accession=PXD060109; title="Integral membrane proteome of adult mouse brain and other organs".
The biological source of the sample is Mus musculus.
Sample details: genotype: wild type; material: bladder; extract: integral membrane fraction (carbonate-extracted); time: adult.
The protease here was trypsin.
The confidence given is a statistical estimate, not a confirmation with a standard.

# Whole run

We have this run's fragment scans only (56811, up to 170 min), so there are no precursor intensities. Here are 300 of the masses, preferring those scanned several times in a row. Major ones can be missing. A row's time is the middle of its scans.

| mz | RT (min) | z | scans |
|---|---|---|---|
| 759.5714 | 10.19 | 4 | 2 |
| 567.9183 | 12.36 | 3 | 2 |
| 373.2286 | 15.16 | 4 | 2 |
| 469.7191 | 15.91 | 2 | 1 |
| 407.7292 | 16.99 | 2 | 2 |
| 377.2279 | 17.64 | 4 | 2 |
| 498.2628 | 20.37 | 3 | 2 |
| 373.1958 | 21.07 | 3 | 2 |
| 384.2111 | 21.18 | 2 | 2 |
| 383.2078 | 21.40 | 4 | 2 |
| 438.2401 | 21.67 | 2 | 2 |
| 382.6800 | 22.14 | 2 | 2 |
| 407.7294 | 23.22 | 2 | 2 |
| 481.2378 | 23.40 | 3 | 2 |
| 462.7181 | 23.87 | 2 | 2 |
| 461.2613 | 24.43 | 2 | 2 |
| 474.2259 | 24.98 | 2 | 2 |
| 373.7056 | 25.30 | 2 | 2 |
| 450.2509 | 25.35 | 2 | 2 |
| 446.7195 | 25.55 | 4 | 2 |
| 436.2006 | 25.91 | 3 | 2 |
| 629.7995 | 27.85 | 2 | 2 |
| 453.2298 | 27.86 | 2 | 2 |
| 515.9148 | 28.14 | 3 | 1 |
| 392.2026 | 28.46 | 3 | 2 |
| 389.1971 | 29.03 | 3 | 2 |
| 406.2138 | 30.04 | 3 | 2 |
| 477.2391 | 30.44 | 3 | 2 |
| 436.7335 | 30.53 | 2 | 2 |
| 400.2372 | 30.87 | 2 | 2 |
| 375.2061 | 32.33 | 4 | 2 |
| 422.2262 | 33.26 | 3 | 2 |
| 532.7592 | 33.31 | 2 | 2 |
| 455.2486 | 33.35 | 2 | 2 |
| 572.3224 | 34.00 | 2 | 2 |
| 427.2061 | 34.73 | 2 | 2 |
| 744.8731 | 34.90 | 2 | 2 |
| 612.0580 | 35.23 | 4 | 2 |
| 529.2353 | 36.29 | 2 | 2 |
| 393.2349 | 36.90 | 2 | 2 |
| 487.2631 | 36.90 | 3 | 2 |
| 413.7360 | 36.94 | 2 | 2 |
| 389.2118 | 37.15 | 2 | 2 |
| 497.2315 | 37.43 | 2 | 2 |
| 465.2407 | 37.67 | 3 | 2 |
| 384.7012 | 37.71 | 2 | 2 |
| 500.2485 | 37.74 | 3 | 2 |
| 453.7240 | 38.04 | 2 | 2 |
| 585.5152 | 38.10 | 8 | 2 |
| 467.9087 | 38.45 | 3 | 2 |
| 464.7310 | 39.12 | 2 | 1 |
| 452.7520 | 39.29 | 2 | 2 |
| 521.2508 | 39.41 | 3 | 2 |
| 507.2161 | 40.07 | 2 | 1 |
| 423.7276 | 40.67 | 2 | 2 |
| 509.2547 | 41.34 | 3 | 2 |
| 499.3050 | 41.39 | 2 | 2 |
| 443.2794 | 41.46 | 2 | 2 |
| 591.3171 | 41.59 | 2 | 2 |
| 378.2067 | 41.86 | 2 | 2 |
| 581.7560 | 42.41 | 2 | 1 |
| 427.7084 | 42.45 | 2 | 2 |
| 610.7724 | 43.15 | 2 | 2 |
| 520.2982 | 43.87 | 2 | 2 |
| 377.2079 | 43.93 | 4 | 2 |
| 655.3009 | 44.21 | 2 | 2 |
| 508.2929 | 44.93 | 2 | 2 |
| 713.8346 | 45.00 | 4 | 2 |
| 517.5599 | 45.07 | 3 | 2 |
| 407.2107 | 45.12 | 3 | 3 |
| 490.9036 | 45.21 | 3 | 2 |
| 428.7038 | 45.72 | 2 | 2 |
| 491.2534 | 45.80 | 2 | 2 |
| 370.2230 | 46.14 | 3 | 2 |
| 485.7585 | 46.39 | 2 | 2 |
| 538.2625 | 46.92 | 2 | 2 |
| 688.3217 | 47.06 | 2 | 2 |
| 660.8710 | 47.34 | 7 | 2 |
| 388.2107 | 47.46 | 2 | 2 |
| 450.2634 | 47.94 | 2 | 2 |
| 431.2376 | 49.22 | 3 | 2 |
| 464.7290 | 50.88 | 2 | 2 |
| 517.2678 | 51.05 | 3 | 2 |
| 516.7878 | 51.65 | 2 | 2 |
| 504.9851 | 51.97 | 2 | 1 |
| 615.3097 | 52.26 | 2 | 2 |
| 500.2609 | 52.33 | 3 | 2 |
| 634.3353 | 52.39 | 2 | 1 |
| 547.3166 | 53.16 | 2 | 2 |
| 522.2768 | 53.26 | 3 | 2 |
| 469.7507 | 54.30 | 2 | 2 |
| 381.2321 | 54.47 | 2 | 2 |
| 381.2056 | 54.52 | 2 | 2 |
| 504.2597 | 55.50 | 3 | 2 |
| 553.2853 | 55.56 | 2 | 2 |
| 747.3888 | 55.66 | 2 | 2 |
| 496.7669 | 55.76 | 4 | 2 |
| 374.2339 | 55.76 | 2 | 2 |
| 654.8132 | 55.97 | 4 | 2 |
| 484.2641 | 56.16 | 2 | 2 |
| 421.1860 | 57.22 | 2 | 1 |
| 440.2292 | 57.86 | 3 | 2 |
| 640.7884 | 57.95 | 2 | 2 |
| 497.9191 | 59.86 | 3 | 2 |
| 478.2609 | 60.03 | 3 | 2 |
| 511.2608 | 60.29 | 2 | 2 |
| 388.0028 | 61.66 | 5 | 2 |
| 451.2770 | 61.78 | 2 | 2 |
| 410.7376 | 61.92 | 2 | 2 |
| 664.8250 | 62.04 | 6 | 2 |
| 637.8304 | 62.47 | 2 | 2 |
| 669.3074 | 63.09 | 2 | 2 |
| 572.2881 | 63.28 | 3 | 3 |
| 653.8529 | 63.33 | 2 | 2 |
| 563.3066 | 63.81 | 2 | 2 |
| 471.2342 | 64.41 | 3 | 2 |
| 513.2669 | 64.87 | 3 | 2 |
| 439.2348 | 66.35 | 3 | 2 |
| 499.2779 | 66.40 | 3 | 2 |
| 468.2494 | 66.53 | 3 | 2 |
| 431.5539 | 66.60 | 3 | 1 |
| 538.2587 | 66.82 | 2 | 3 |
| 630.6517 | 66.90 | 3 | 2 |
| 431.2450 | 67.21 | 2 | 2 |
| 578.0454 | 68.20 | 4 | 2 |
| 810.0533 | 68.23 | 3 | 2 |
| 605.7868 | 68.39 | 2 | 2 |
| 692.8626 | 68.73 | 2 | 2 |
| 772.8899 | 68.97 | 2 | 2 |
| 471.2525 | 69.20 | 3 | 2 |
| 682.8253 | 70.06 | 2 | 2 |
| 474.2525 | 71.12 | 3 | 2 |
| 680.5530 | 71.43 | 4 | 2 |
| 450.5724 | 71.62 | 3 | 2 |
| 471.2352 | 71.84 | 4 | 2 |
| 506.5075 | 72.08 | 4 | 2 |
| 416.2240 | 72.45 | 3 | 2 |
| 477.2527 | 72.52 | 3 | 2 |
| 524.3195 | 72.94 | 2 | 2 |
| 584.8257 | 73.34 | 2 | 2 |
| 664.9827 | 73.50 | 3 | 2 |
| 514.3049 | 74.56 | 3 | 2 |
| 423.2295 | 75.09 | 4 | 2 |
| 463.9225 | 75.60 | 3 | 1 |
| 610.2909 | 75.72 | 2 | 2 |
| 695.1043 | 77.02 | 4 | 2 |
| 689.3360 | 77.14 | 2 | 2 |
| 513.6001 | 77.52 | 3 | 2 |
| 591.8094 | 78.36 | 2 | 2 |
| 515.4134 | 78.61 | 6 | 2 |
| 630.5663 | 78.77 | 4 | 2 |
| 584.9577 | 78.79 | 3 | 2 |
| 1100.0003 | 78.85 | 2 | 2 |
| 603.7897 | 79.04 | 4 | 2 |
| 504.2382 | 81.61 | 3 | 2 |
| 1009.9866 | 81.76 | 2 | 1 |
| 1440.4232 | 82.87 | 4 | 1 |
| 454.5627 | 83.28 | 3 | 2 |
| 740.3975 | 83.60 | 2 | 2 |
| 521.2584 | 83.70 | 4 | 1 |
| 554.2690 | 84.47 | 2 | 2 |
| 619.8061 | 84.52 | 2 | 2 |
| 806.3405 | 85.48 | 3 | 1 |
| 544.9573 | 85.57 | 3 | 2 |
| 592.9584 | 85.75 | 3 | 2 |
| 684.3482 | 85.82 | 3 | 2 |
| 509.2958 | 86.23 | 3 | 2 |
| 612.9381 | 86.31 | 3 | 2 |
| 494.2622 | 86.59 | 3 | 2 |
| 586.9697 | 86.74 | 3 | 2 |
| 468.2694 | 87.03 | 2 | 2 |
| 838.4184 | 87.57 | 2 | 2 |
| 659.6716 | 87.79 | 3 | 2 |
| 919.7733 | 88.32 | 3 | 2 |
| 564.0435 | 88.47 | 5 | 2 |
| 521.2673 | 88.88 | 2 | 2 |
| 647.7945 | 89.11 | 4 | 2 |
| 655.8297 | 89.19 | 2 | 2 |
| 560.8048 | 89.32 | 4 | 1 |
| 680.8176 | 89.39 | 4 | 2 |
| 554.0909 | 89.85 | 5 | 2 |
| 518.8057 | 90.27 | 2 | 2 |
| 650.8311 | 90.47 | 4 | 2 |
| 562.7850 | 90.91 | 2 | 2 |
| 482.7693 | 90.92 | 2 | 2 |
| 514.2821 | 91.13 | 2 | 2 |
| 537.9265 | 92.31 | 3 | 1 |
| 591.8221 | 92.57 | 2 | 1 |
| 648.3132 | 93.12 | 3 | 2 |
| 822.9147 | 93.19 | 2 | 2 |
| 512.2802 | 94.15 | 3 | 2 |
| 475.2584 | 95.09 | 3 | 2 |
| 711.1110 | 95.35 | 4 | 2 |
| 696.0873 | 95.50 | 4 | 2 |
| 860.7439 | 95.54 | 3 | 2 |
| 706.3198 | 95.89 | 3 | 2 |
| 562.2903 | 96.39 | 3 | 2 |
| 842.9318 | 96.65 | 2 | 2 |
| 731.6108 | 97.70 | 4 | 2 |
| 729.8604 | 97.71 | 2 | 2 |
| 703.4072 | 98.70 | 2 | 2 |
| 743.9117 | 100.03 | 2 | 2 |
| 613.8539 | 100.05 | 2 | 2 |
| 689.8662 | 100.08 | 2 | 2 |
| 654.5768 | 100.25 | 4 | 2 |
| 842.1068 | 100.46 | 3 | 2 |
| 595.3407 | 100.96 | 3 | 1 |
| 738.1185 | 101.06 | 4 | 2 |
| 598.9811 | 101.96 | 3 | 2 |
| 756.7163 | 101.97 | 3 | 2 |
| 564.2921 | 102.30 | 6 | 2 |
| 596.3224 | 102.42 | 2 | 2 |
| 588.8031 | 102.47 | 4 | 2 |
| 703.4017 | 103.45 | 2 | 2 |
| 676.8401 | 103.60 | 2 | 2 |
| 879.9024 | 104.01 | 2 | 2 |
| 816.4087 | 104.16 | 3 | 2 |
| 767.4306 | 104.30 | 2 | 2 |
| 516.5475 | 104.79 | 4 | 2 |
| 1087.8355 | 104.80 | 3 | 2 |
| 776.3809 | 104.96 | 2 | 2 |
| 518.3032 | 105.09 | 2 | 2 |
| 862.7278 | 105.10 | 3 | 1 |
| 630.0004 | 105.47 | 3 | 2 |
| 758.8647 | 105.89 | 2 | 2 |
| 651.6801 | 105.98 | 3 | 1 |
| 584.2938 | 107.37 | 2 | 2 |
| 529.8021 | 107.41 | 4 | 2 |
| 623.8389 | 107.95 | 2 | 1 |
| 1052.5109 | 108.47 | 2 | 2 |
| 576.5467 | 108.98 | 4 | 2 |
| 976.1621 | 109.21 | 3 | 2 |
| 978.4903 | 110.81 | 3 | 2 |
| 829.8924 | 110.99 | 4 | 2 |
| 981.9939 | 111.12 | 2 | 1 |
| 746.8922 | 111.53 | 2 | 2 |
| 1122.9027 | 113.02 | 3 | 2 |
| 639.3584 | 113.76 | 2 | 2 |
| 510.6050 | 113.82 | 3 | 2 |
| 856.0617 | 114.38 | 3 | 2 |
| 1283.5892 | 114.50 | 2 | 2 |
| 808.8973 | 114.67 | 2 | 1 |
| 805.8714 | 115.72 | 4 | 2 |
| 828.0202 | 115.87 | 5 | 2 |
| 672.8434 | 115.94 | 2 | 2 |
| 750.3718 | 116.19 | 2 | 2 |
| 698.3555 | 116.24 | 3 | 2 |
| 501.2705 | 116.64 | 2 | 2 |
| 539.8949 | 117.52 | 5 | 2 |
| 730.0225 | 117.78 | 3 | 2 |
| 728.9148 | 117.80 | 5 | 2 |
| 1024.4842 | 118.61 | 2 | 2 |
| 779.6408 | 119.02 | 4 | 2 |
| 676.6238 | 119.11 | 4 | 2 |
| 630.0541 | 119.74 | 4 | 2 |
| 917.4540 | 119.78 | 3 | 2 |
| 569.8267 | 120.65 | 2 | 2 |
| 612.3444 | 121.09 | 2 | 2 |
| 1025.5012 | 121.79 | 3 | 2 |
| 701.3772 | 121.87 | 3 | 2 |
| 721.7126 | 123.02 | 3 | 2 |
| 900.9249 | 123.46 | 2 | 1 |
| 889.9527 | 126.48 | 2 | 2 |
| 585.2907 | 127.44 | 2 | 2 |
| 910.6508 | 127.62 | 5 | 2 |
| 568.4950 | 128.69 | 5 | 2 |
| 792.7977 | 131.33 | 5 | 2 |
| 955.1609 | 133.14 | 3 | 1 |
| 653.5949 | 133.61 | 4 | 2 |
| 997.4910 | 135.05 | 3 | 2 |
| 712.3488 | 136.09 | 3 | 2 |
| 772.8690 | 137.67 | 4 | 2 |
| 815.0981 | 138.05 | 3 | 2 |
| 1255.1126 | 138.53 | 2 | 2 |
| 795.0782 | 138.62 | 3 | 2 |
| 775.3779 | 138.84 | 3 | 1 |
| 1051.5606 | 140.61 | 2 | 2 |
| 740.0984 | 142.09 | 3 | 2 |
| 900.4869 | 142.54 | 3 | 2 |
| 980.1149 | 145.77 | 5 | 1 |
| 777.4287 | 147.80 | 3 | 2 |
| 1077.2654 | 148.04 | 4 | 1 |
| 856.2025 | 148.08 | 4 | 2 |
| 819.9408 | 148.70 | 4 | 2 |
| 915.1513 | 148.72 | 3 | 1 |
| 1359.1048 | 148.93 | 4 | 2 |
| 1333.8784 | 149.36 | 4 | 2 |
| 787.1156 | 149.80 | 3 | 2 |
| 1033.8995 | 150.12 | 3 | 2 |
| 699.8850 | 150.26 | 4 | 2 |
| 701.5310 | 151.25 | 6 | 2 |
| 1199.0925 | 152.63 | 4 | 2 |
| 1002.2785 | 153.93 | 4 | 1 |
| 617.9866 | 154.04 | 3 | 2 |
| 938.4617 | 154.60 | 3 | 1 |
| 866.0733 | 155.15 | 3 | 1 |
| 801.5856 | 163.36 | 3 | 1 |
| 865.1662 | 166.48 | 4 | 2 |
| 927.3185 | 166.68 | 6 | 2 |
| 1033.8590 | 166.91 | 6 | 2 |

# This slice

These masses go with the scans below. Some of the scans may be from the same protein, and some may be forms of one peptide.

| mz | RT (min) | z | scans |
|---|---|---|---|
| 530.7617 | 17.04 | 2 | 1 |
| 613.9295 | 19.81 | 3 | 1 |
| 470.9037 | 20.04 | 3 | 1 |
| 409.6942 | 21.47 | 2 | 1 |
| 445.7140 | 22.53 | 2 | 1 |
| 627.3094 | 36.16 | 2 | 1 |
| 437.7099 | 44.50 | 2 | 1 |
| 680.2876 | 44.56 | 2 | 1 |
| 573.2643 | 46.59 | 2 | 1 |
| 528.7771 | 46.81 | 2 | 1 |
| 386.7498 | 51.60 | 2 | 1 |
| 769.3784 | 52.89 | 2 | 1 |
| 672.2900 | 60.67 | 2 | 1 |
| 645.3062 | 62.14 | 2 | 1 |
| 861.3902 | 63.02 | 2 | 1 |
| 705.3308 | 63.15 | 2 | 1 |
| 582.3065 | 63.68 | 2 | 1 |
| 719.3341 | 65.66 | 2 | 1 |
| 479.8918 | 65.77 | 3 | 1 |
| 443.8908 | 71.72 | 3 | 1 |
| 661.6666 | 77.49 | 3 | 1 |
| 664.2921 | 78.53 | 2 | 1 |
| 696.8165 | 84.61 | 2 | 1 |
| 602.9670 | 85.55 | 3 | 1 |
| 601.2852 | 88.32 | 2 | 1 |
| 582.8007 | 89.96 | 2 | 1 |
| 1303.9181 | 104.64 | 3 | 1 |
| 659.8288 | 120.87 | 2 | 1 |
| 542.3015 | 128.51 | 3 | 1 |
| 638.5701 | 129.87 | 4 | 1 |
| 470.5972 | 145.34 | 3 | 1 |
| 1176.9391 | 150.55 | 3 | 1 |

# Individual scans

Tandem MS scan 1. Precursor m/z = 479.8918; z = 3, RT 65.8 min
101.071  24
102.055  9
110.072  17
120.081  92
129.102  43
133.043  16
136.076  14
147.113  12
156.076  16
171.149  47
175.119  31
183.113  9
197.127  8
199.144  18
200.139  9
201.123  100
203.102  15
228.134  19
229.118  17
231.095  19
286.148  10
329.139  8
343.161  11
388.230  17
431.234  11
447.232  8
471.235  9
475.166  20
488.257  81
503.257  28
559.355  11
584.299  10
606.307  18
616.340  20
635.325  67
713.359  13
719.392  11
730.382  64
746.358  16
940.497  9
Annotation:
* 175.119 = y1
* 431.234 = y3
* 488.257 = y4
* 635.325 = y5
* 231.095 = b2
* 475.166 = b4
* 286.148 = y2-NH3
* 746.358 = y6-NH3
* 203.102 = a2
* 101.071 = imm. Q
* 102.055 = imm. E
* 120.081 = imm. F
Matches:
* TEEDLSQFGQQR (prob. 99%)
Source protein: Semenoclotin (Q62216)

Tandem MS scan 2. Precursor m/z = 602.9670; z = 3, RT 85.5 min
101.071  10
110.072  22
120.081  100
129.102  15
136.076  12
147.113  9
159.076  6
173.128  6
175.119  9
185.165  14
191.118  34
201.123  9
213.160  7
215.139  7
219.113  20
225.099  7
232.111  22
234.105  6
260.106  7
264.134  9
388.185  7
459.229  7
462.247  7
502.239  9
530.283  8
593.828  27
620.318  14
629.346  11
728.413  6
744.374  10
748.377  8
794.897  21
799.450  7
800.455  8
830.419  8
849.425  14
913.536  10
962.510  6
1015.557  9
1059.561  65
Annotation:
* 175.119 = y1
* 462.247 = y4
* 620.318 = y6
* 748.377 = y7
* 849.425 = y8
* 962.510 = y9
* 1059.561 = y10
* 530.283 = y10^2+
* 744.374 = y14^2+
* 794.897 = y15^2+
* 830.419 = y16^2+
* 219.113 = b2
* 191.118 = a2
* 159.076 = internal TG
* 215.139 = internal LT
* 225.099 = internal SH
* 388.185 = internal TQSA
* 101.071 = imm. Q
* 110.072 = imm. H
* 120.081 = imm. F
Matches:
* FATGFSHPLTQSAVMGR (prob. 99%)
Source protein: Cytochrome b-245 chaperone 1 (Cybc1, Q3TYS2)

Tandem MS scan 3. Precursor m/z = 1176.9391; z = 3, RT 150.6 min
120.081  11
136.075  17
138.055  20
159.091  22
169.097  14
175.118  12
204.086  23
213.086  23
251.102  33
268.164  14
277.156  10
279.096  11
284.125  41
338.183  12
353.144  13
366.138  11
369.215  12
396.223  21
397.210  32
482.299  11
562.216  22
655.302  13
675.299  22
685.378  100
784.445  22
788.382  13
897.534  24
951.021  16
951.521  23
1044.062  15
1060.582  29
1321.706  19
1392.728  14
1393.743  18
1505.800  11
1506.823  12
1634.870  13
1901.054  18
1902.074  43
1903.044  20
Annotation:
* 175.118 = y1
* 338.183 = y2
* 685.378 = y5
* 784.445 = y6
* 897.534 = y7
* 1060.582 = y8
* 1321.706 = y10
* 1392.728 = y11
* 1505.800 = y12
* 1901.054 = y16
* 951.021 = y16^2+
* 1044.062 = y17^2+
* 279.096 = b2
* 562.216 = b5
* 675.299 = b6
* 788.382 = b7
* 251.102 = a2
* 169.097 = internal PA
* 213.086 = internal PD
* 268.164 = internal PAV
* 277.156 = internal YL
* 284.125 = internal PDA
* 396.223 = internal PAVQ
* 397.210 = internal PDAL
* 120.081 = imm. F
* 136.075 = imm. Y
* 159.091 = imm. W
* 951.521 = y16^2+ iso1
* 1393.743 = y11 iso1
Matches:
* DYPDALITNYYLWPAVQLANFYLVPLHYR (prob. 99%)
Source protein: Mitochondrial inner membrane protein Mpv17 (Mpv17, P19258)

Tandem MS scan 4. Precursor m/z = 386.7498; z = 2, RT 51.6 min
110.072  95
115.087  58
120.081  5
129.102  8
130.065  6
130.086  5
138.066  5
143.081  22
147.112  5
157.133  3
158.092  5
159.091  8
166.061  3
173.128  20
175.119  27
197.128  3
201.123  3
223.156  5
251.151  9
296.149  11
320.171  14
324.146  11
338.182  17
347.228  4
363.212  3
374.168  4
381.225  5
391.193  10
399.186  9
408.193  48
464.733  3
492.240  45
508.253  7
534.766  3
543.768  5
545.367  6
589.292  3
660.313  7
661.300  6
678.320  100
Annotation:
* 147.112 = y1
* 347.228 = y3
* 545.367 = y5
* 129.102 = y1-H2O
* 130.086 = y1-NH3
Matches:
* VQVVSIK (prob. 80%)
* LGGVVSIK (prob. 5%)
Different peptides fit this precursor.
Source protein: Guanine nucleotide-binding protein subunit alpha-13 (Gna13, P27601), if the peptide is right

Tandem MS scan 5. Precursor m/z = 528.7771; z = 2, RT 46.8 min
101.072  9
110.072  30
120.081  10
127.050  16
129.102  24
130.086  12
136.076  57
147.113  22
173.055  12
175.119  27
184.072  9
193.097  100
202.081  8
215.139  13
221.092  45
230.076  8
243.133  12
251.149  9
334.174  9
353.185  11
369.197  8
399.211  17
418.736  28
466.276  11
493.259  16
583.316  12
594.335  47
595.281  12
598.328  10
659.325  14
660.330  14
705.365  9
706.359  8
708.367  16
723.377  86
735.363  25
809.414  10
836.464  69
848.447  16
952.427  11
Annotation:
* 147.113 = y1
* 466.276 = y3
* 594.335 = y4
* 723.377 = y5
* 836.464 = y6
* 418.736 = y6^2+
* 221.092 = b2
* 334.174 = b3
* 129.102 = y1-H2O
* 130.086 = y1-NH3
* 705.365 = y5-H2O
* 353.185 = y5-H2O^2+
* 193.097 = a2
* 215.139 = internal LE-CO
* 243.133 = internal LE
* 101.072 = imm. Q
* 136.076 = imm. Y
Matches:
* GYLEQYRK (prob. 99%)
Source protein: Semenoclotin (Q62216)
Further peaks fit a co-eluting peptide: TDRPLPENPYHSR/3 at m/z 527.93, with y1 175.119, y3 399.211, b5 583.316, y5 659.325, b7 809.414

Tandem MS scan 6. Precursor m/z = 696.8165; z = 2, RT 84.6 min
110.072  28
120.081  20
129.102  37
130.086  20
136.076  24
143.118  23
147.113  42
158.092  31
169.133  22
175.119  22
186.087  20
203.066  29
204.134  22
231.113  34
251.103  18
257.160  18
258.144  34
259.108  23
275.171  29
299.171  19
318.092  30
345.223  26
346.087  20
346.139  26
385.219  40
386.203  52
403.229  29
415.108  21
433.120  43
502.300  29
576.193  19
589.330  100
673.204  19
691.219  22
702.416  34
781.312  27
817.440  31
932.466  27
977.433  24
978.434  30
Annotation:
* 147.113 = y1
* 275.171 = y2
* 403.229 = y3
* 502.300 = y4
* 589.330 = y5
* 702.416 = y6
* 817.440 = y7
* 932.466 = y8
* 259.108 = b2
* 346.139 = b3
* 576.193 = b5
* 691.219 = b6
* 129.102 = y1-H2O
* 130.086 = y1-NH3
* 257.160 = y2-H2O
* 258.144 = y2-NH3
* 385.219 = y3-H2O
* 386.203 = y3-NH3
* 673.204 = b6-H2O
* 231.113 = a2
* 203.066 = internal SD
* 318.092 = internal SDD
* 346.087 = internal DDD
* 433.120 = internal SDDD
* 120.081 = imm. F
Matches:
* (pyro)-QFSDDDLSVQQK (prob. 99%)
Source protein: Semenoclotin (Q62216)

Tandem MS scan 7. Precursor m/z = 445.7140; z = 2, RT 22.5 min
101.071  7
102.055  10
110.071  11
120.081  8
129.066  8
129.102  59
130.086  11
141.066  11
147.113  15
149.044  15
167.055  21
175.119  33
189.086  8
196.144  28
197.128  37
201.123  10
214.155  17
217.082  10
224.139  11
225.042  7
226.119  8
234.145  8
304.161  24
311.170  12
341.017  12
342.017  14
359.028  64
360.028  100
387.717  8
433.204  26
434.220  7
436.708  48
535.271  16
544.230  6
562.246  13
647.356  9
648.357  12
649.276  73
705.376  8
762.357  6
Annotation:
* 175.119 = y1
* 304.161 = y2
* 433.204 = y3
* 562.246 = y4
* 649.276 = y5
* 762.357 = y6
* 544.230 = y4-H2O
* 224.139 = b2-H2O
* 311.170 = b3-H2O
* 101.071 = a1
* 214.155 = a2
* 436.708 = precursor-H2O^2+
* 102.055 = imm. E
Matches:
* QLSEEER (prob. 99%)
Source protein: Protein piccolo (Pclo, Q9QYX7) (or a close relative)

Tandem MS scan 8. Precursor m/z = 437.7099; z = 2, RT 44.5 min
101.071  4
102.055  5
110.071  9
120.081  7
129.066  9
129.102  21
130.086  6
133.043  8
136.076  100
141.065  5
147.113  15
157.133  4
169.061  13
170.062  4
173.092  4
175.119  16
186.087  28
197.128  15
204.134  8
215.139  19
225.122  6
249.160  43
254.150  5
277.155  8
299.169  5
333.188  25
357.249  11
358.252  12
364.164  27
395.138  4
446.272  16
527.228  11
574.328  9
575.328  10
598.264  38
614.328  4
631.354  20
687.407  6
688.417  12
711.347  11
Annotation:
* 147.113 = y1
* 204.134 = y2
* 364.164 = y3
* 527.228 = y4
* 598.264 = y5
* 711.347 = y6
* 277.155 = b2
* 129.102 = y1-H2O
* 130.086 = y1-NH3
* 249.160 = a2
* 395.138 = internal AYC(cam)
* 133.043 = imm. C(cam)
* 136.076 = imm. Y
Matches:
* YLAYC(cam)GK (prob. 99%)
Source protein: Growth arrest-specific protein 1 (Gas1, Q01721)

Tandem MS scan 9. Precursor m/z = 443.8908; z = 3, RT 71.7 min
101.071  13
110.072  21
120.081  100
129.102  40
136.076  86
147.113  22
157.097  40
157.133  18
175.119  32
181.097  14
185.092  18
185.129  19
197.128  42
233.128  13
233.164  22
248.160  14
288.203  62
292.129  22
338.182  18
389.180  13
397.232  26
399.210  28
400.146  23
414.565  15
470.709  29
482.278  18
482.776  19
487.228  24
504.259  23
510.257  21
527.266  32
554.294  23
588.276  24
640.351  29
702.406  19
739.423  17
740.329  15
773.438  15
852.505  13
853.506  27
Annotation:
* 147.113 = y1
* 248.160 = y2
* 504.259 = b4
* 129.102 = y1-H2O
* 487.228 = b4-NH3
* 120.081 = imm. F
* 136.076 = imm. Y
Matches:
* KNFNPGNYFTK (prob. 90%)
Source protein: Semenoclotin (Q62216)

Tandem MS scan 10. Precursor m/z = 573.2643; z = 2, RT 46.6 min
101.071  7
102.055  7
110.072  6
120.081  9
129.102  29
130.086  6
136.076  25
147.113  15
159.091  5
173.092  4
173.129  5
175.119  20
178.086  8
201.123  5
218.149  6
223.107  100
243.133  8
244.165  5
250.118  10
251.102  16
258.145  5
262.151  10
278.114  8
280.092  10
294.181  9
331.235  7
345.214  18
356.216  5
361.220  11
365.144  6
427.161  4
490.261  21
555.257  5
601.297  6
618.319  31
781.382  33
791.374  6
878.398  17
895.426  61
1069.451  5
Annotation:
* 175.119 = y1
* 262.151 = y2
* 361.220 = y3
* 490.261 = y4
* 618.319 = y5
* 781.382 = y6
* 895.426 = y7
* 251.102 = b2
* 365.144 = b3
* 601.297 = y5-NH3
* 878.398 = y7-NH3
* 223.107 = a2
* 250.118 = internal YN-CO
* 278.114 = internal YN
* 101.071 = imm. Q
* 102.055 = imm. E
* 136.076 = imm. Y
Matches:
* SYNYQEVSR (prob. 99%)
Source protein: SID1 transmembrane family member 1 (Sidt1, Q6AXF6)

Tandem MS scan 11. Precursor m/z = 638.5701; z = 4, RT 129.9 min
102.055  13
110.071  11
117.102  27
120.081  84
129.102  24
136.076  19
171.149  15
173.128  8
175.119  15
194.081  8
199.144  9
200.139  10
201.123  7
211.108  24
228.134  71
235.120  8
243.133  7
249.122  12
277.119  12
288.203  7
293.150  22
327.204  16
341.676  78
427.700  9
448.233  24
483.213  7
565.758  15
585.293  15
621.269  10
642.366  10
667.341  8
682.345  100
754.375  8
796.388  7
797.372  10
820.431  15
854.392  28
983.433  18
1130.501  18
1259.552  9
Annotation:
* 175.119 = y1
* 288.203 = y2
* 448.233 = y3
* 585.293 = y4
* 293.150 = y4^2+
* 682.345 = y5
* 341.676 = y5^2+
* 797.372 = y6
* 854.392 = y7
* 427.700 = y7^2+
* 983.433 = y8
* 1130.501 = y9
* 565.758 = y9^2+
* 1259.552 = y10
* 228.134 = b2
* 327.204 = b3
* 483.213 = y8-H2O^2+
* 621.269 = y10-H2O^2+
* 211.108 = b2-NH3
* 200.139 = a2
* 171.149 = internal VV-CO
* 173.128 = internal SI-CO
* 199.144 = internal VV
* 201.123 = internal SI
* 235.120 = internal PH
* 243.133 = internal LE
* 249.122 = internal EF-CO
* 277.119 = internal EF
* 102.055 = imm. E
* 110.071 = imm. H
* 120.081 = imm. F
* 136.076 = imm. Y
Matches:
* VQVVSIKDYFLEFEGDPHC(cam)LR (prob. 99%)
Source protein: Guanine nucleotide-binding protein subunit alpha-13 (Gna13, P27601)

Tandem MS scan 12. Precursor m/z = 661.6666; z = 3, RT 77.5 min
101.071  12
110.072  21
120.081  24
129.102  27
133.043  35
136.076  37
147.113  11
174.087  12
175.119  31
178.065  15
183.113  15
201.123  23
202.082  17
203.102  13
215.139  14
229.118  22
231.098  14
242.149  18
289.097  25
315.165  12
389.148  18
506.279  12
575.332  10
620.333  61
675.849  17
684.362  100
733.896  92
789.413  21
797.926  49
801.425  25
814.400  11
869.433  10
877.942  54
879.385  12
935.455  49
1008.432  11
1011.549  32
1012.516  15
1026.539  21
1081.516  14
Annotation:
* 175.119 = y1
* 575.332 = y4
* 801.425 = y6
* 1026.539 = y8
* 620.333 = y10^2+
* 684.362 = y11^2+
* 733.896 = y12^2+
* 797.926 = y13^2+
* 877.942 = y14^2+
* 935.455 = y15^2+
* 229.118 = b2
* 389.148 = b3
* 675.849 = y11-NH3^2+
* 789.413 = y13-NH3^2+
* 869.433 = y14-NH3^2+
* 201.123 = a2
* 215.139 = internal IT
* 289.097 = internal C(cam)Q
* 101.071 = imm. Q
* 133.043 = imm. C(cam)
Matches:
* LDC(cam)QVQGRPQPEITWR (prob. 99%)
Source protein: Neural cell adhesion molecule L1 (L1cam, P11627)

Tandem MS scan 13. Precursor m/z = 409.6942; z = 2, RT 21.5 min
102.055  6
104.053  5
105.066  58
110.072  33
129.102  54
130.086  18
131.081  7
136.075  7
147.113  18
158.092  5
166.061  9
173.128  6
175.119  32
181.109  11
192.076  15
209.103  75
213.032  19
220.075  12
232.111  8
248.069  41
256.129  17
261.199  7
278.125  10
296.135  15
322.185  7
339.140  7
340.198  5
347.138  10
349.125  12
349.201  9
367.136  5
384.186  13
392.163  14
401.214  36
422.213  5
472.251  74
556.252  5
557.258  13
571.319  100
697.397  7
Annotation:
* 175.119 = y1
* 401.214 = y3
* 472.251 = y4
* 571.319 = y5
* 248.069 = b2
* 347.138 = b3
* 158.092 = y1-NH3
* 384.186 = y3-NH3
* 220.075 = a2
* 102.055 = imm. E
Matches:
* SC(cam)VAPER (prob. 90%)
Source protein: Complement decay-accelerating factor, GPI-anchored (Cd55, Q61475)

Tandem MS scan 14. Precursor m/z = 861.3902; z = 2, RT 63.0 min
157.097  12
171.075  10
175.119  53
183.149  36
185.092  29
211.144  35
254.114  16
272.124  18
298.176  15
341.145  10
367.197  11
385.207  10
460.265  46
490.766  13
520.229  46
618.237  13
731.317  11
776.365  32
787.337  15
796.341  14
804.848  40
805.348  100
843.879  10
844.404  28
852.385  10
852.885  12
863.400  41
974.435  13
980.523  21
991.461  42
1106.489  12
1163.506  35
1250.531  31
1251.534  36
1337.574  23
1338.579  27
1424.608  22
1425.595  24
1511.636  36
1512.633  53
Annotation:
* 175.119 = y1
* 460.265 = y3
* 776.365 = y7
* 863.400 = y8
* 991.461 = y9
* 1106.489 = y10
* 1163.506 = y11
* 1250.531 = y12
* 1337.574 = y13
* 1424.608 = y14
* 1511.636 = y15
* 804.848 = y16^2+
* 211.144 = b2
* 298.176 = b3
* 385.207 = b4
* 731.317 = b8
* 974.435 = y9-NH3
* 796.341 = y16-NH3^2+
* 367.197 = b4-H2O
* 183.149 = a2
* 852.385 = precursor-H2O^2+
* 852.885 = precursor-NH3^2+
* 157.097 = internal PS-CO
* 185.092 = internal PS
* 254.114 = internal PSS-H2O
* 272.124 = internal PSS
* 1251.534 = y12 iso1
* 1338.579 = y13 iso1
* 1512.633 = y15 iso1
Matches:
* LPSSSSGDQSGSGDWVR (prob. 99%)
Source protein: Beta-sarcoglycan (Sgcb, P82349)

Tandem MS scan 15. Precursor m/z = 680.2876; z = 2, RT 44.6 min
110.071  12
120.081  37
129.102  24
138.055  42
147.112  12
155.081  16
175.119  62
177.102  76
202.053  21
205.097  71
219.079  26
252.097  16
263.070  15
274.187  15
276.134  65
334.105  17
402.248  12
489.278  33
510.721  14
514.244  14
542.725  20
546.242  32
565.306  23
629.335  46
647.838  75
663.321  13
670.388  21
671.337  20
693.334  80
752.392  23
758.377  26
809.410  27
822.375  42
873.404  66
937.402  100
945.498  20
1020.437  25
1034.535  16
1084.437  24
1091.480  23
Annotation:
* 175.119 = y1
* 274.187 = y2
* 402.248 = y3
* 489.278 = y4
* 693.334 = y6
* 822.375 = y7
* 937.402 = y8
* 1084.437 = y9
* 542.725 = y9^2+
* 205.097 = b2
* 276.134 = b3
* 629.335 = y6-CH4SO
* 758.377 = y7-CH4SO
* 873.404 = y8-CH4SO
* 1020.437 = y9-CH4SO
* 510.721 = y9-CH4SO^2+
* 1091.480 = y10-CH4SO
* 177.102 = a2
* 219.079 = internal AM(ox)
* 263.070 = internal M(ox)D
* 334.105 = internal AM(ox)D
* 120.081 = imm. F
Matches:
* GFAM(ox)DEGM(ox)SQVR (prob. 99%)
Source protein: Semenoclotin (Q62216)

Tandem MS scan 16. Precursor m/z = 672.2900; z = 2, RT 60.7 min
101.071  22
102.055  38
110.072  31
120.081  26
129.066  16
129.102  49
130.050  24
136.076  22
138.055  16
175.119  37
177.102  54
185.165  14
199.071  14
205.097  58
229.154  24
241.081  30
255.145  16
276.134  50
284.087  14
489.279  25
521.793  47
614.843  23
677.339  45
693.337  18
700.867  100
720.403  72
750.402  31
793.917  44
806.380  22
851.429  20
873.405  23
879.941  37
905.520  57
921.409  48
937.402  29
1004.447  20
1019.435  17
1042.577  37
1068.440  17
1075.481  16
Relative to scan 15, the neutral mass is about 16.00 Da lighter. The peaks in common include that scan's b2, b3, y1 and y4. Moved by the same mass: scan 15's y6 to 677.339, y7 to 806.380, y8 to 921.409, y9 to 1068.440.
Annotation:
* 175.119 = y1
* 489.279 = y4
* 677.339 = y6
* 806.380 = y7
* 921.409 = y8
* 1068.440 = y9
* 205.097 = b2
* 276.134 = b3
* 1004.447 = y9-CH4SO
* 1075.481 = y10-CH4SO
* 177.102 = a2
* 101.071 = imm. Q
* 102.055 = imm. E
* 120.081 = imm. F
Matches:
* GFAM(ox)DEGMSQVR (prob. 99%)
Source protein: Semenoclotin (Q62216)

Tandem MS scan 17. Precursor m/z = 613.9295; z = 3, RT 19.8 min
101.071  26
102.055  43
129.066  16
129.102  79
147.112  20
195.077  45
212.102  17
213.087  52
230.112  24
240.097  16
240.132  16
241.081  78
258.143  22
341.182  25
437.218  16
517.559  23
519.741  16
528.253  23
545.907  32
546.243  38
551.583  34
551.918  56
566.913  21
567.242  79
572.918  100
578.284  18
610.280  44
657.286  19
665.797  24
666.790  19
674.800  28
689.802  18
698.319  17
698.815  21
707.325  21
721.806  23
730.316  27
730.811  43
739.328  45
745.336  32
Annotation: no ion series assigned
Matches: no confident match

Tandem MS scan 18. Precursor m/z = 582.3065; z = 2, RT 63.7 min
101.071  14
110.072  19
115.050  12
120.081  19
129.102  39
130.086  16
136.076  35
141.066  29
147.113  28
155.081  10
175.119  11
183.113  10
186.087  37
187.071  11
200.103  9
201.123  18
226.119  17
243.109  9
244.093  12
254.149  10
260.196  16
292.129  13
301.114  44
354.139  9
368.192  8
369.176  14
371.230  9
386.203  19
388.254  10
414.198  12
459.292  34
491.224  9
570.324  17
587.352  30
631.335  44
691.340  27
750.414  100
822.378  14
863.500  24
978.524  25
Annotation:
* 147.113 = y1
* 260.196 = y2
* 388.254 = y3
* 459.292 = y4
* 587.352 = y5
* 750.414 = y6
* 863.500 = y7
* 978.524 = y8
* 115.050 = b2
* 186.087 = b3
* 301.114 = b4
* 414.198 = b5
* 129.102 = y1-H2O
* 130.086 = y1-NH3
* 371.230 = y3-NH3
* 570.324 = y5-NH3
* 386.203 = a5
* 187.071 = internal AD
* 200.103 = internal QA
* 244.093 = internal GAD
* 292.129 = internal YQ
* 491.224 = internal YQAQ
* 101.071 = imm. Q
* 136.076 = imm. Y
Matches:
* GGADLYQAQLK (prob. 99%)
Source protein: Semenoclotin (Q62216)

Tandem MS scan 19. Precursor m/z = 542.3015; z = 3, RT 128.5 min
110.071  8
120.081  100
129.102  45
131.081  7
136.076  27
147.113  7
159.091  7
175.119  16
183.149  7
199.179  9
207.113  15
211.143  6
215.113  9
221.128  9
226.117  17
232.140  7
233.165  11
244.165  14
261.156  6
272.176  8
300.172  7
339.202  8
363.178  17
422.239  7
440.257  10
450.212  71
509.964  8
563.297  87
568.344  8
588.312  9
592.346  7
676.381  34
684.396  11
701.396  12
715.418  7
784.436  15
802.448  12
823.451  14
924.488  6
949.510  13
Annotation:
* 175.119 = y1
* 232.140 = y2
* 363.178 = y3
* 450.212 = y4
* 563.297 = y5
* 676.381 = y6
* 823.451 = y7
* 924.488 = y8
* 588.312 = b6
* 701.396 = b7
* 802.448 = b8
* 949.510 = b9
* 215.113 = y2-NH3
* 784.436 = b8-H2O
* 207.113 = a2
* 226.117 = internal PGA
* 339.202 = internal PGAL
* 120.081 = imm. F
* 136.076 = imm. Y
Matches:
* AYKPGALTFLLSMGR (prob. 99%)
Source protein: Ferroptosis suppressor protein 1 (Aifm2, Q8BUE4)

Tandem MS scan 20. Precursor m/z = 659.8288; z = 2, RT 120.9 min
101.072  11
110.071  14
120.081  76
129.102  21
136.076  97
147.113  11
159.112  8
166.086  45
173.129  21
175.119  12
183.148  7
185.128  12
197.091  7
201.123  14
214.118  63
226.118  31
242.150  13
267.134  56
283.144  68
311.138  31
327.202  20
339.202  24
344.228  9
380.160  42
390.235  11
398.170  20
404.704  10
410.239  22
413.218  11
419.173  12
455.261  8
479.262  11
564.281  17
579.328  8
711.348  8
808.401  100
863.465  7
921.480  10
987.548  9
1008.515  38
Annotation:
* 147.113 = y1
* 390.235 = y4
* 564.281 = y5
* 711.348 = y6
* 808.401 = y7
* 404.704 = y7^2+
* 921.480 = y8
* 1008.515 = y9
* 311.138 = b2
* 398.170 = b3
* 129.102 = y1-H2O
* 380.160 = b3-H2O
* 283.144 = a2
* 173.129 = internal SL-CO
* 201.123 = internal SL
* 419.173 = internal PFC(pam)
* 120.081 = imm. F
* 136.076 = imm. Y
Matches:
* YFSLPFC(pam)VGSK (prob. 90%)
Source protein: Transmembrane 9 superfamily member 3 (Tm9sf3, Q9ET30)

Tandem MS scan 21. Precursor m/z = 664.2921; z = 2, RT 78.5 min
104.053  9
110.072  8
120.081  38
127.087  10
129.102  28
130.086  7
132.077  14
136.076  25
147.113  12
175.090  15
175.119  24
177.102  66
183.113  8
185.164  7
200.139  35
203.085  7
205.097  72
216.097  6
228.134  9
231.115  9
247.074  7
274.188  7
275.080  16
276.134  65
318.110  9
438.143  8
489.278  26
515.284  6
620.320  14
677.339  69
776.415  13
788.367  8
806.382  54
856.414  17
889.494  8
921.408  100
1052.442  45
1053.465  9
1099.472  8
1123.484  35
Against scan 16, this peptide measures about 16.00 Da lighter. The peaks in common include that scan's b2, b3, y1, y4, y6, y7 and y8. Moved by the same mass: scan 16's y9 to 1052.442.
Annotation:
* 175.119 = y1
* 274.188 = y2
* 489.278 = y4
* 620.320 = y5
* 677.339 = y6
* 806.382 = y7
* 921.408 = y8
* 1052.442 = y9
* 1123.484 = y10
* 205.097 = b2
* 276.134 = b3
* 788.367 = y7-H2O
* 177.102 = a2
* 175.090 = internal AM-CO
* 200.139 = internal QV-CO
* 203.085 = internal AM
* 216.097 = internal SQ
* 228.134 = internal QV
* 247.074 = internal MD
* 318.110 = internal AMD
* 104.053 = imm. M
* 120.081 = imm. F
Matches:
* GFAMDEGMSQVR (prob. 99%)
Source protein: Semenoclotin (Q62216)

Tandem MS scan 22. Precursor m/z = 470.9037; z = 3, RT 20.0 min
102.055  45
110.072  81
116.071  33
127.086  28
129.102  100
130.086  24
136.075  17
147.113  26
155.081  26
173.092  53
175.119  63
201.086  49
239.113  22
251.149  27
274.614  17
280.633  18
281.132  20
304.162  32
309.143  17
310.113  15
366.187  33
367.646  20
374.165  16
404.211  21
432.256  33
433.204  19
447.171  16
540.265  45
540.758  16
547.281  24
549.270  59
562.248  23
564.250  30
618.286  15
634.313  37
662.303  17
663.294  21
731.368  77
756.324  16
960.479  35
Annotation:
* 175.119 = y1
* 304.162 = y2
* 432.256 = y3
* 547.281 = y4
* 634.313 = y5
* 731.368 = y6
* 366.187 = y6^2+
* 960.479 = y8
* 549.270 = y9^2+
* 404.211 = y10^3+
* 201.086 = b2
* 540.265 = y9-H2O^2+
* 540.758 = y9-NH3^2+
* 173.092 = a2
* 239.113 = internal HT
* 251.149 = internal IH
* 102.055 = imm. E
* 110.072 = imm. H
Matches:
* AEIHTQPSDKER (prob. 99%)
Source protein: Uncharacterized protein (Q8BR82)

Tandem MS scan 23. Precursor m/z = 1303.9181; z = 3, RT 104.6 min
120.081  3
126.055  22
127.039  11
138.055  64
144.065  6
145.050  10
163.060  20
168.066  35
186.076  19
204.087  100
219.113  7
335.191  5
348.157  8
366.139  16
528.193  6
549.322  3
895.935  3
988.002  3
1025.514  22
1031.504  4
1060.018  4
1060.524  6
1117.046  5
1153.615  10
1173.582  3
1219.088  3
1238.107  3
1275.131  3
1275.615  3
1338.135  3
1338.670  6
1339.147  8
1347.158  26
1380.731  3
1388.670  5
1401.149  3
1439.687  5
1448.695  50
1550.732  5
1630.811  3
Annotation:
* 335.191 = y3
* 549.322 = y5
* 1025.514 = y9
* 1153.615 = y10
* 1380.731 = y12
* 1630.811 = y14
* 895.935 = y15^2+
* 988.002 = y17^2+
* 1031.504 = y18^2+
* 1060.018 = y19^2+
* 1117.046 = y20^2+
* 1173.582 = y21^2+
* 1238.107 = y22^2+
* 219.113 = b2
* 348.157 = b3
* 138.055 = HexNAc fragment
* 144.065 = HexNAc fragment
* 168.066 = HexNAc-2H2O
* 186.076 = HexNAc-H2O
* 204.087 = HexNAc
* 366.139 = HexHexNAc
* 528.193 = Hex2HexNAc
* 1347.158 = Y0^2+
* 1448.695 = Y1^2+
* 120.081 = imm. F
* 1060.524 = y19^2+ iso1
Matches:
* FAEIN(HexNAc2Hex5)GSALC(cam)SYNIKPSEYTLTSK (prob. 90%)
Source protein: Choline transporter-like protein 1 (Slc44a1, Q6X893)

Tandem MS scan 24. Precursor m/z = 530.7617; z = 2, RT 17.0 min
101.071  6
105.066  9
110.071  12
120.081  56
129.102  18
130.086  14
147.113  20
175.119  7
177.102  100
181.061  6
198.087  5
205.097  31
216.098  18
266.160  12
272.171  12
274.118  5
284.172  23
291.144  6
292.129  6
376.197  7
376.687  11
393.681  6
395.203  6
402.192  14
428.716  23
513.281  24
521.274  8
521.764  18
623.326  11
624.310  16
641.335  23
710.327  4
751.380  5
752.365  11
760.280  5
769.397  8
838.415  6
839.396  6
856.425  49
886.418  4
Annotation:
* 147.113 = y1
* 284.172 = y2
* 513.281 = y4
* 641.335 = y5
* 769.397 = y6
* 856.425 = y7
* 428.716 = y7^2+
* 205.097 = b2
* 292.129 = b3
* 129.102 = y1-H2O
* 130.086 = y1-NH3
* 266.160 = y2-H2O
* 395.203 = y3-NH3
* 623.326 = y5-H2O
* 624.310 = y5-NH3
* 751.380 = y6-H2O
* 752.365 = y6-NH3
* 376.197 = y6-H2O^2+
* 376.687 = y6-NH3^2+
* 838.415 = y7-H2O
* 839.396 = y7-NH3
* 274.118 = b3-H2O
* 177.102 = a2
* 198.087 = internal SQ-H2O
* 216.098 = internal SQ
* 101.071 = imm. Q
* 110.071 = imm. H
* 120.081 = imm. F
Matches:
* GFSQQTQHK (prob. 99%)
Source protein: Semenoclotin (Q62216)

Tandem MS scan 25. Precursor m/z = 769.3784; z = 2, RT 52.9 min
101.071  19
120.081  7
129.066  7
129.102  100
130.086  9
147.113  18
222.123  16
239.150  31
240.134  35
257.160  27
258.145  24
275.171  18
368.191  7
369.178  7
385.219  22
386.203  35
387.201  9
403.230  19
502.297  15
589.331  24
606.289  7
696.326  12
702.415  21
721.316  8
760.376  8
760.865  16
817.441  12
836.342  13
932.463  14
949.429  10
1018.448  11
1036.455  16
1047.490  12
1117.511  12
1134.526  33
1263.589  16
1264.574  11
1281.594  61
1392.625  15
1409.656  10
Relative to scan 6, this peptide measures about 145.12 Da heavier. Shared peaks include scan 6's y1, y2, y3, y4, y5, y6, y7 and y8. Moved by the same mass: scan 6's b5 to 721.316 (b6 here), b6 to 836.342 (b7 here).
Annotation:
* 147.113 = y1
* 275.171 = y2
* 403.230 = y3
* 502.297 = y4
* 589.331 = y5
* 702.415 = y6
* 817.441 = y7
* 932.463 = y8
* 1047.490 = y9
* 1134.526 = y10
* 1281.594 = y11
* 1409.656 = y12
* 257.160 = b2
* 606.289 = b5
* 721.316 = b6
* 836.342 = b7
* 949.429 = b8
* 1036.455 = b9
* 1263.589 = b11
* 696.326 = b12^2+
* 129.102 = y1-H2O
* 130.086 = y1-NH3
* 258.145 = y2-NH3
* 385.219 = y3-H2O
* 386.203 = y3-NH3
* 1264.574 = y11-NH3
* 1392.625 = y12-NH3
* 239.150 = b2-H2O
* 240.134 = b2-NH3
* 387.201 = b3-NH3
* 1018.448 = b9-H2O
* 1117.511 = b10-H2O
* 760.376 = precursor-H2O^2+
* 760.865 = precursor-NH3^2+
* 101.071 = imm. Q
* 120.081 = imm. F
Matches:
* KQFSDDDLSVQQK (prob. 99%)
Source protein: Semenoclotin (Q62216)

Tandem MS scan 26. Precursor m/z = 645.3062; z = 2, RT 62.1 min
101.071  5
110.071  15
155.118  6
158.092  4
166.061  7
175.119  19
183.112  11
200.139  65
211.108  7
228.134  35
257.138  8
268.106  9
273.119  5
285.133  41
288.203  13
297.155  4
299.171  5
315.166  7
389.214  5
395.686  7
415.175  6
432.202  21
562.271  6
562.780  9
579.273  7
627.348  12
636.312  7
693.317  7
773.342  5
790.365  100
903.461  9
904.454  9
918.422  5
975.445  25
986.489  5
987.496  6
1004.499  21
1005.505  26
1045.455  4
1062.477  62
Annotation:
* 175.119 = y1
* 432.202 = y3
* 579.273 = y4
* 693.317 = y5
* 790.365 = y6
* 395.686 = y6^2+
* 918.422 = y7
* 975.445 = y8
* 1062.477 = y9
* 228.134 = b2
* 315.166 = b3
* 158.092 = y1-NH3
* 415.175 = y3-NH3
* 773.342 = y6-NH3
* 1045.455 = y9-NH3
* 211.108 = b2-NH3
* 297.155 = b3-H2O
* 200.139 = a2
* 273.119 = internal SGQ
* 101.071 = imm. Q
Matches:
* NLSGQPNFPC(cam)R (prob. 99%)
Source protein: Transmembrane 9 superfamily member 3 (Tm9sf3, Q9ET30)

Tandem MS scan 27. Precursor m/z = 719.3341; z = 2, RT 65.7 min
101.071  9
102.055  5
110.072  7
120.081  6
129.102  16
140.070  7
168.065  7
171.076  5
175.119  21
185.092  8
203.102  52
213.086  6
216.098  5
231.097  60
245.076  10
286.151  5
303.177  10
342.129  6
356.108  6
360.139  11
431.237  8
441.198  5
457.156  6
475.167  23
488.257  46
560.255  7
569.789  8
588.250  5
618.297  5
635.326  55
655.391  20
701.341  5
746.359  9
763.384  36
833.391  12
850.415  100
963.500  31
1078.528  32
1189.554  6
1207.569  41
The same neutral mass as scan 1, at another charge and at about the same time. The peaks in common include scan 1's b2, b4, y1, y3, y4 and y5.
Annotation:
* 175.119 = y1
* 303.177 = y2
* 431.237 = y3
* 488.257 = y4
* 635.326 = y5
* 763.384 = y6
* 850.415 = y7
* 963.500 = y8
* 1078.528 = y9
* 1207.569 = y10
* 231.097 = b2
* 360.139 = b3
* 475.167 = b4
* 588.250 = b5
* 286.151 = y2-NH3
* 618.297 = y5-NH3
* 746.359 = y6-NH3
* 833.391 = y7-NH3
* 1189.554 = y10-H2O
* 213.086 = b2-H2O
* 342.129 = b3-H2O
* 457.156 = b4-H2O
* 203.102 = a2
* 560.255 = a5
* 216.098 = internal SQ
* 245.076 = internal ED
* 101.071 = imm. Q
* 102.055 = imm. E
* 120.081 = imm. F
Matches:
* TEEDLSQFGQQR (prob. 99%)
Source protein: Semenoclotin (Q62216)

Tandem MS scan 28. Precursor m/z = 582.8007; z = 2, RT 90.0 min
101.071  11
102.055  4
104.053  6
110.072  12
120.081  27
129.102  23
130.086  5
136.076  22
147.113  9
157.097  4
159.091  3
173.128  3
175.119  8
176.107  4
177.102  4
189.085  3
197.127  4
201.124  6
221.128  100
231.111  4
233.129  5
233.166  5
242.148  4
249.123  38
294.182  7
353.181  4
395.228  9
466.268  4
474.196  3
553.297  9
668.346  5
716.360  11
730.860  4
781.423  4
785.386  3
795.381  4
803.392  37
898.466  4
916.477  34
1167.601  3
Annotation:
* 147.113 = y1
* 294.182 = y2
* 395.228 = y3
* 466.268 = y4
* 553.297 = y5
* 716.360 = y6
* 803.392 = y7
* 916.477 = y8
* 249.123 = b2
* 129.102 = y1-H2O
* 130.086 = y1-NH3
* 785.386 = y7-H2O
* 898.466 = y8-H2O
* 231.111 = b2-H2O
* 221.128 = a2
* 173.128 = internal IS-CO
* 201.124 = internal IS
* 120.081 = imm. F
* 136.076 = imm. Y
Matches:
* TFISYSATFK (prob. 99%)
Source protein: Ferroptosis suppressor protein 1 (Aifm2, Q8BUE4)

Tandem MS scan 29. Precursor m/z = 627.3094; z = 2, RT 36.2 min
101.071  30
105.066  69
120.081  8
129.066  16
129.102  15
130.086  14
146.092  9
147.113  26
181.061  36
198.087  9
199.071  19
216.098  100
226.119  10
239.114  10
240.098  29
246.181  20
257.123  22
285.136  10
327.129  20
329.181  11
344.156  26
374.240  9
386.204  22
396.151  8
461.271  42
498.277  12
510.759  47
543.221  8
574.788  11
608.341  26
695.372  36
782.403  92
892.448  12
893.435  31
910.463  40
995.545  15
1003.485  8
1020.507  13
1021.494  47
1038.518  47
Annotation:
* 147.113 = y1
* 246.181 = y2
* 374.240 = y3
* 461.271 = y4
* 608.341 = y5
* 695.372 = y6
* 782.403 = y7
* 910.463 = y8
* 1038.518 = y9
* 216.098 = b2
* 344.156 = b3
* 129.102 = y1-H2O
* 130.086 = y1-NH3
* 892.448 = y8-H2O
* 893.435 = y8-NH3
* 1020.507 = y9-H2O
* 1021.494 = y9-NH3
* 510.759 = y9-H2O^2+
* 574.788 = y10-H2O^2+
* 198.087 = b2-H2O
* 199.071 = b2-NH3
* 327.129 = b3-NH3
* 257.123 = internal QQ
* 101.071 = imm. Q
* 120.081 = imm. F
Matches:
* SQQQSSFSQVK (prob. 99%)
Source protein: Semenoclotin (Q62216)

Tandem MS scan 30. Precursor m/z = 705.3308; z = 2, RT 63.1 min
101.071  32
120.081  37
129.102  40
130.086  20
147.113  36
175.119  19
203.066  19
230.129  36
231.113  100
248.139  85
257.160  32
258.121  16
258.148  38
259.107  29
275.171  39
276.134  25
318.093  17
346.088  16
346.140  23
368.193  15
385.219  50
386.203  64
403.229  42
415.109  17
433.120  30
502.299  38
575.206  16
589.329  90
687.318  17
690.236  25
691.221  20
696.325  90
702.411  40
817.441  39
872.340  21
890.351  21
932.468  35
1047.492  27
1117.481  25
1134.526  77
Relative to scan 6, the neutral mass is about 17.03 Da heavier. The peaks in common include that scan's y1, y2, y3, y4, y5, y6, y7 and y8. Moved by the same mass: that scan's b2 to 276.134.
Annotation:
* 147.113 = y1
* 275.171 = y2
* 403.229 = y3
* 502.299 = y4
* 589.329 = y5
* 702.411 = y6
* 817.441 = y7
* 932.468 = y8
* 1047.492 = y9
* 1134.526 = y10
* 276.134 = b2
* 129.102 = y1-H2O
* 130.086 = y1-NH3
* 257.160 = y2-H2O
* 258.148 = y2-NH3
* 385.219 = y3-H2O
* 386.203 = y3-NH3
* 258.121 = b2-H2O
* 259.107 = b2-NH3
* 346.140 = b3-NH3
* 575.206 = b5-H2O
* 690.236 = b6-H2O
* 691.221 = b6-NH3
* 890.351 = b8-H2O
* 1117.481 = b10-H2O
* 101.071 = a1
* 248.139 = a2
* 696.325 = precursor-H2O^2+
* 203.066 = internal SD
* 318.093 = internal SDD
* 346.088 = internal DDD
* 433.120 = internal SDDD
* 120.081 = imm. F
Matches:
* QFSDDDLSVQQK (prob. 99%)
Source protein: Semenoclotin (Q62216)

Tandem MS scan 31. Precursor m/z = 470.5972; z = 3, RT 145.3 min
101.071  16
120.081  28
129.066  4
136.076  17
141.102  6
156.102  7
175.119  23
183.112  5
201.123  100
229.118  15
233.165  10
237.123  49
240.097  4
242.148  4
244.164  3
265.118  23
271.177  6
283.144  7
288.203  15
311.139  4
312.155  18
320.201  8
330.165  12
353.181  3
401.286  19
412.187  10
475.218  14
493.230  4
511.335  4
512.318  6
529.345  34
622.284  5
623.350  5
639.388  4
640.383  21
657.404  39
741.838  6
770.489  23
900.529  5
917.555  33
Annotation:
* 175.119 = y1
* 288.203 = y2
* 401.286 = y3
* 529.345 = y4
* 657.404 = y5
* 770.489 = y6
* 917.555 = y7
* 229.118 = b2
* 330.165 = b3
* 493.230 = b4
* 271.177 = y2-NH3
* 511.335 = y4-H2O
* 512.318 = y4-NH3
* 640.383 = y5-NH3
* 900.529 = y7-NH3
* 312.155 = b3-H2O
* 475.218 = b4-H2O
* 622.284 = b5-H2O
* 201.123 = a2
* 237.123 = internal TY-CO
* 242.148 = internal IQ
* 265.118 = internal TY
* 283.144 = internal YF-CO
* 311.139 = internal YF
* 412.187 = internal TYF
* 101.071 = imm. Q
* 120.081 = imm. F
* 136.076 = imm. Y
Matches:
* DITYFIQQLLR (prob. 99%)
Source protein: Actin-related protein 3 (Actr3, Q99JY9) (or a close relative)

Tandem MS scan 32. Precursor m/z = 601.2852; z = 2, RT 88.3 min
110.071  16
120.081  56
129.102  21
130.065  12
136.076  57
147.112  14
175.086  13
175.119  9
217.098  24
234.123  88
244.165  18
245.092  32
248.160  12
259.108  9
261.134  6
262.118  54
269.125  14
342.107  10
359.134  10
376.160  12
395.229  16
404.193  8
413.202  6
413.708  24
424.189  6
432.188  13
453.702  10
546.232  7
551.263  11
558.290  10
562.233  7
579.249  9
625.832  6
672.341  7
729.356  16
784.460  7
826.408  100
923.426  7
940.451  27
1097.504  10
Compared with scan 9, the neutral mass is about 128.09 Da lighter. Recurring here: scan 9's y1 and y2. Moved by the same mass: that scan's b4 to 376.160 (b3 here).
Annotation:
* 147.112 = y1
* 248.160 = y2
* 395.229 = y3
* 558.290 = y4
* 729.356 = y6
* 826.408 = y7
* 413.708 = y7^2+
* 940.451 = y8
* 262.118 = b2
* 376.160 = b3
* 129.102 = y1-H2O
* 923.426 = y8-NH3
* 245.092 = b2-NH3
* 359.134 = b3-NH3
* 234.123 = a2
* 269.125 = internal NPG
* 432.188 = internal PGNY
* 120.081 = imm. F
* 136.076 = imm. Y
Matches:
* NFNPGNYFTK (prob. 99%)
Source protein: Semenoclotin (Q62216)

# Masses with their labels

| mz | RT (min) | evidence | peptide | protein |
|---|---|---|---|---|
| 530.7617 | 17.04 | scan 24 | GFSQQTQHK | Semenoclotin (Q62216) |
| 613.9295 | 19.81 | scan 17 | unknown | - |
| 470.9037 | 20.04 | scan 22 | AEIHTQPSDKER | Uncharacterized protein (Q8BR82) |
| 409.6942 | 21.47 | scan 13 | SC(cam)VAPER | Cd55 |
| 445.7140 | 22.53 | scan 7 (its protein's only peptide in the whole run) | QLSEEER | Pclo (or a close relative) (rests on one peptide) |
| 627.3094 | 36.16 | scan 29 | SQQQSSFSQVK | Semenoclotin (Q62216) |
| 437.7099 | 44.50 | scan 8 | YLAYC(cam)GK | Gas1 |
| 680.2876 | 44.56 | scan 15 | GFAM(ox)DEGM(ox)SQVR | Semenoclotin (Q62216) |
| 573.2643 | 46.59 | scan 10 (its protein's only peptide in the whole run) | SYNYQEVSR | Sidt1 (rests on one peptide) |
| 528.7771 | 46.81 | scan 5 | GYLEQYRK | Semenoclotin (Q62216) |
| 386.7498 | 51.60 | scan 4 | VQVVSIK (uncertain) | Gna13, if the peptide is right |
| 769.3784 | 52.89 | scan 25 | KQFSDDDLSVQQK | Semenoclotin (Q62216) |
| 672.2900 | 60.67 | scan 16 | GFAM(ox)DEGMSQVR | Semenoclotin (Q62216) |
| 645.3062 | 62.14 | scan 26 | NLSGQPNFPC(cam)R | Tm9sf3 |
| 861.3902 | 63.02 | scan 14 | LPSSSSGDQSGSGDWVR | Sgcb |
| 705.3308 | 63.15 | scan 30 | QFSDDDLSVQQK | Semenoclotin (Q62216) |
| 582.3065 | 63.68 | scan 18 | GGADLYQAQLK | Semenoclotin (Q62216) |
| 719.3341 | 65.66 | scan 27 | TEEDLSQFGQQR | Semenoclotin (Q62216) |
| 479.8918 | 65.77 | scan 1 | TEEDLSQFGQQR | Semenoclotin (Q62216) |
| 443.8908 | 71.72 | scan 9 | KNFNPGNYFTK | Semenoclotin (Q62216) |
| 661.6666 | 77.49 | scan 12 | LDC(cam)QVQGRPQPEITWR | L1cam |
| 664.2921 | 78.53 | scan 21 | GFAMDEGMSQVR | Semenoclotin (Q62216) |
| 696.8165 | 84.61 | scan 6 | (pyro)-QFSDDDLSVQQK | Semenoclotin (Q62216) |
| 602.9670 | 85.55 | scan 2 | FATGFSHPLTQSAVMGR | Cybc1 |
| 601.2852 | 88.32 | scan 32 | NFNPGNYFTK | Semenoclotin (Q62216) |
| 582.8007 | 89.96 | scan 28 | TFISYSATFK | Aifm2 |
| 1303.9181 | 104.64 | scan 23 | FAEIN(HexNAc2Hex5)GSALC(cam)SYNIKPSEYTLTSK | Slc44a1 |
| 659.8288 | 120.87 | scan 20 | YFSLPFC(pam)VGSK | Tm9sf3 |
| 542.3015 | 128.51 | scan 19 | AYKPGALTFLLSMGR | Aifm2 |
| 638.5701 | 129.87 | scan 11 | VQVVSIKDYFLEFEGDPHC(cam)LR | Gna13 |
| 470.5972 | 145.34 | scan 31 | DITYFIQQLLR | Actr3 (or a close relative) |
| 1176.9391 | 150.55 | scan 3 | DYPDALITNYYLWPAVQLANFYLVPLHYR | Mpv17 |

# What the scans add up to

- Scans 1, 5, 6, 9, 15, 16, 18, 21, 24, 25, 27, 29, 30 and 32: 10 peptides of Semenoclotin (Q62216). These scans cover residues 248-258, 275-308, 315-326, 338-345 and 353-374 of its 375 residues.
- Scans 19 and 28: 2 peptides of Ferroptosis suppressor protein 1 (Aifm2, Q8BUE4). These scans cover residues 65-74 and 320-334 of its 373 residues.
- Scans 20 and 26: 2 peptides of Transmembrane 9 superfamily member 3 (Tm9sf3, Q9ET30). These scans cover residues 58-68 and 417-427 of its 587 residues.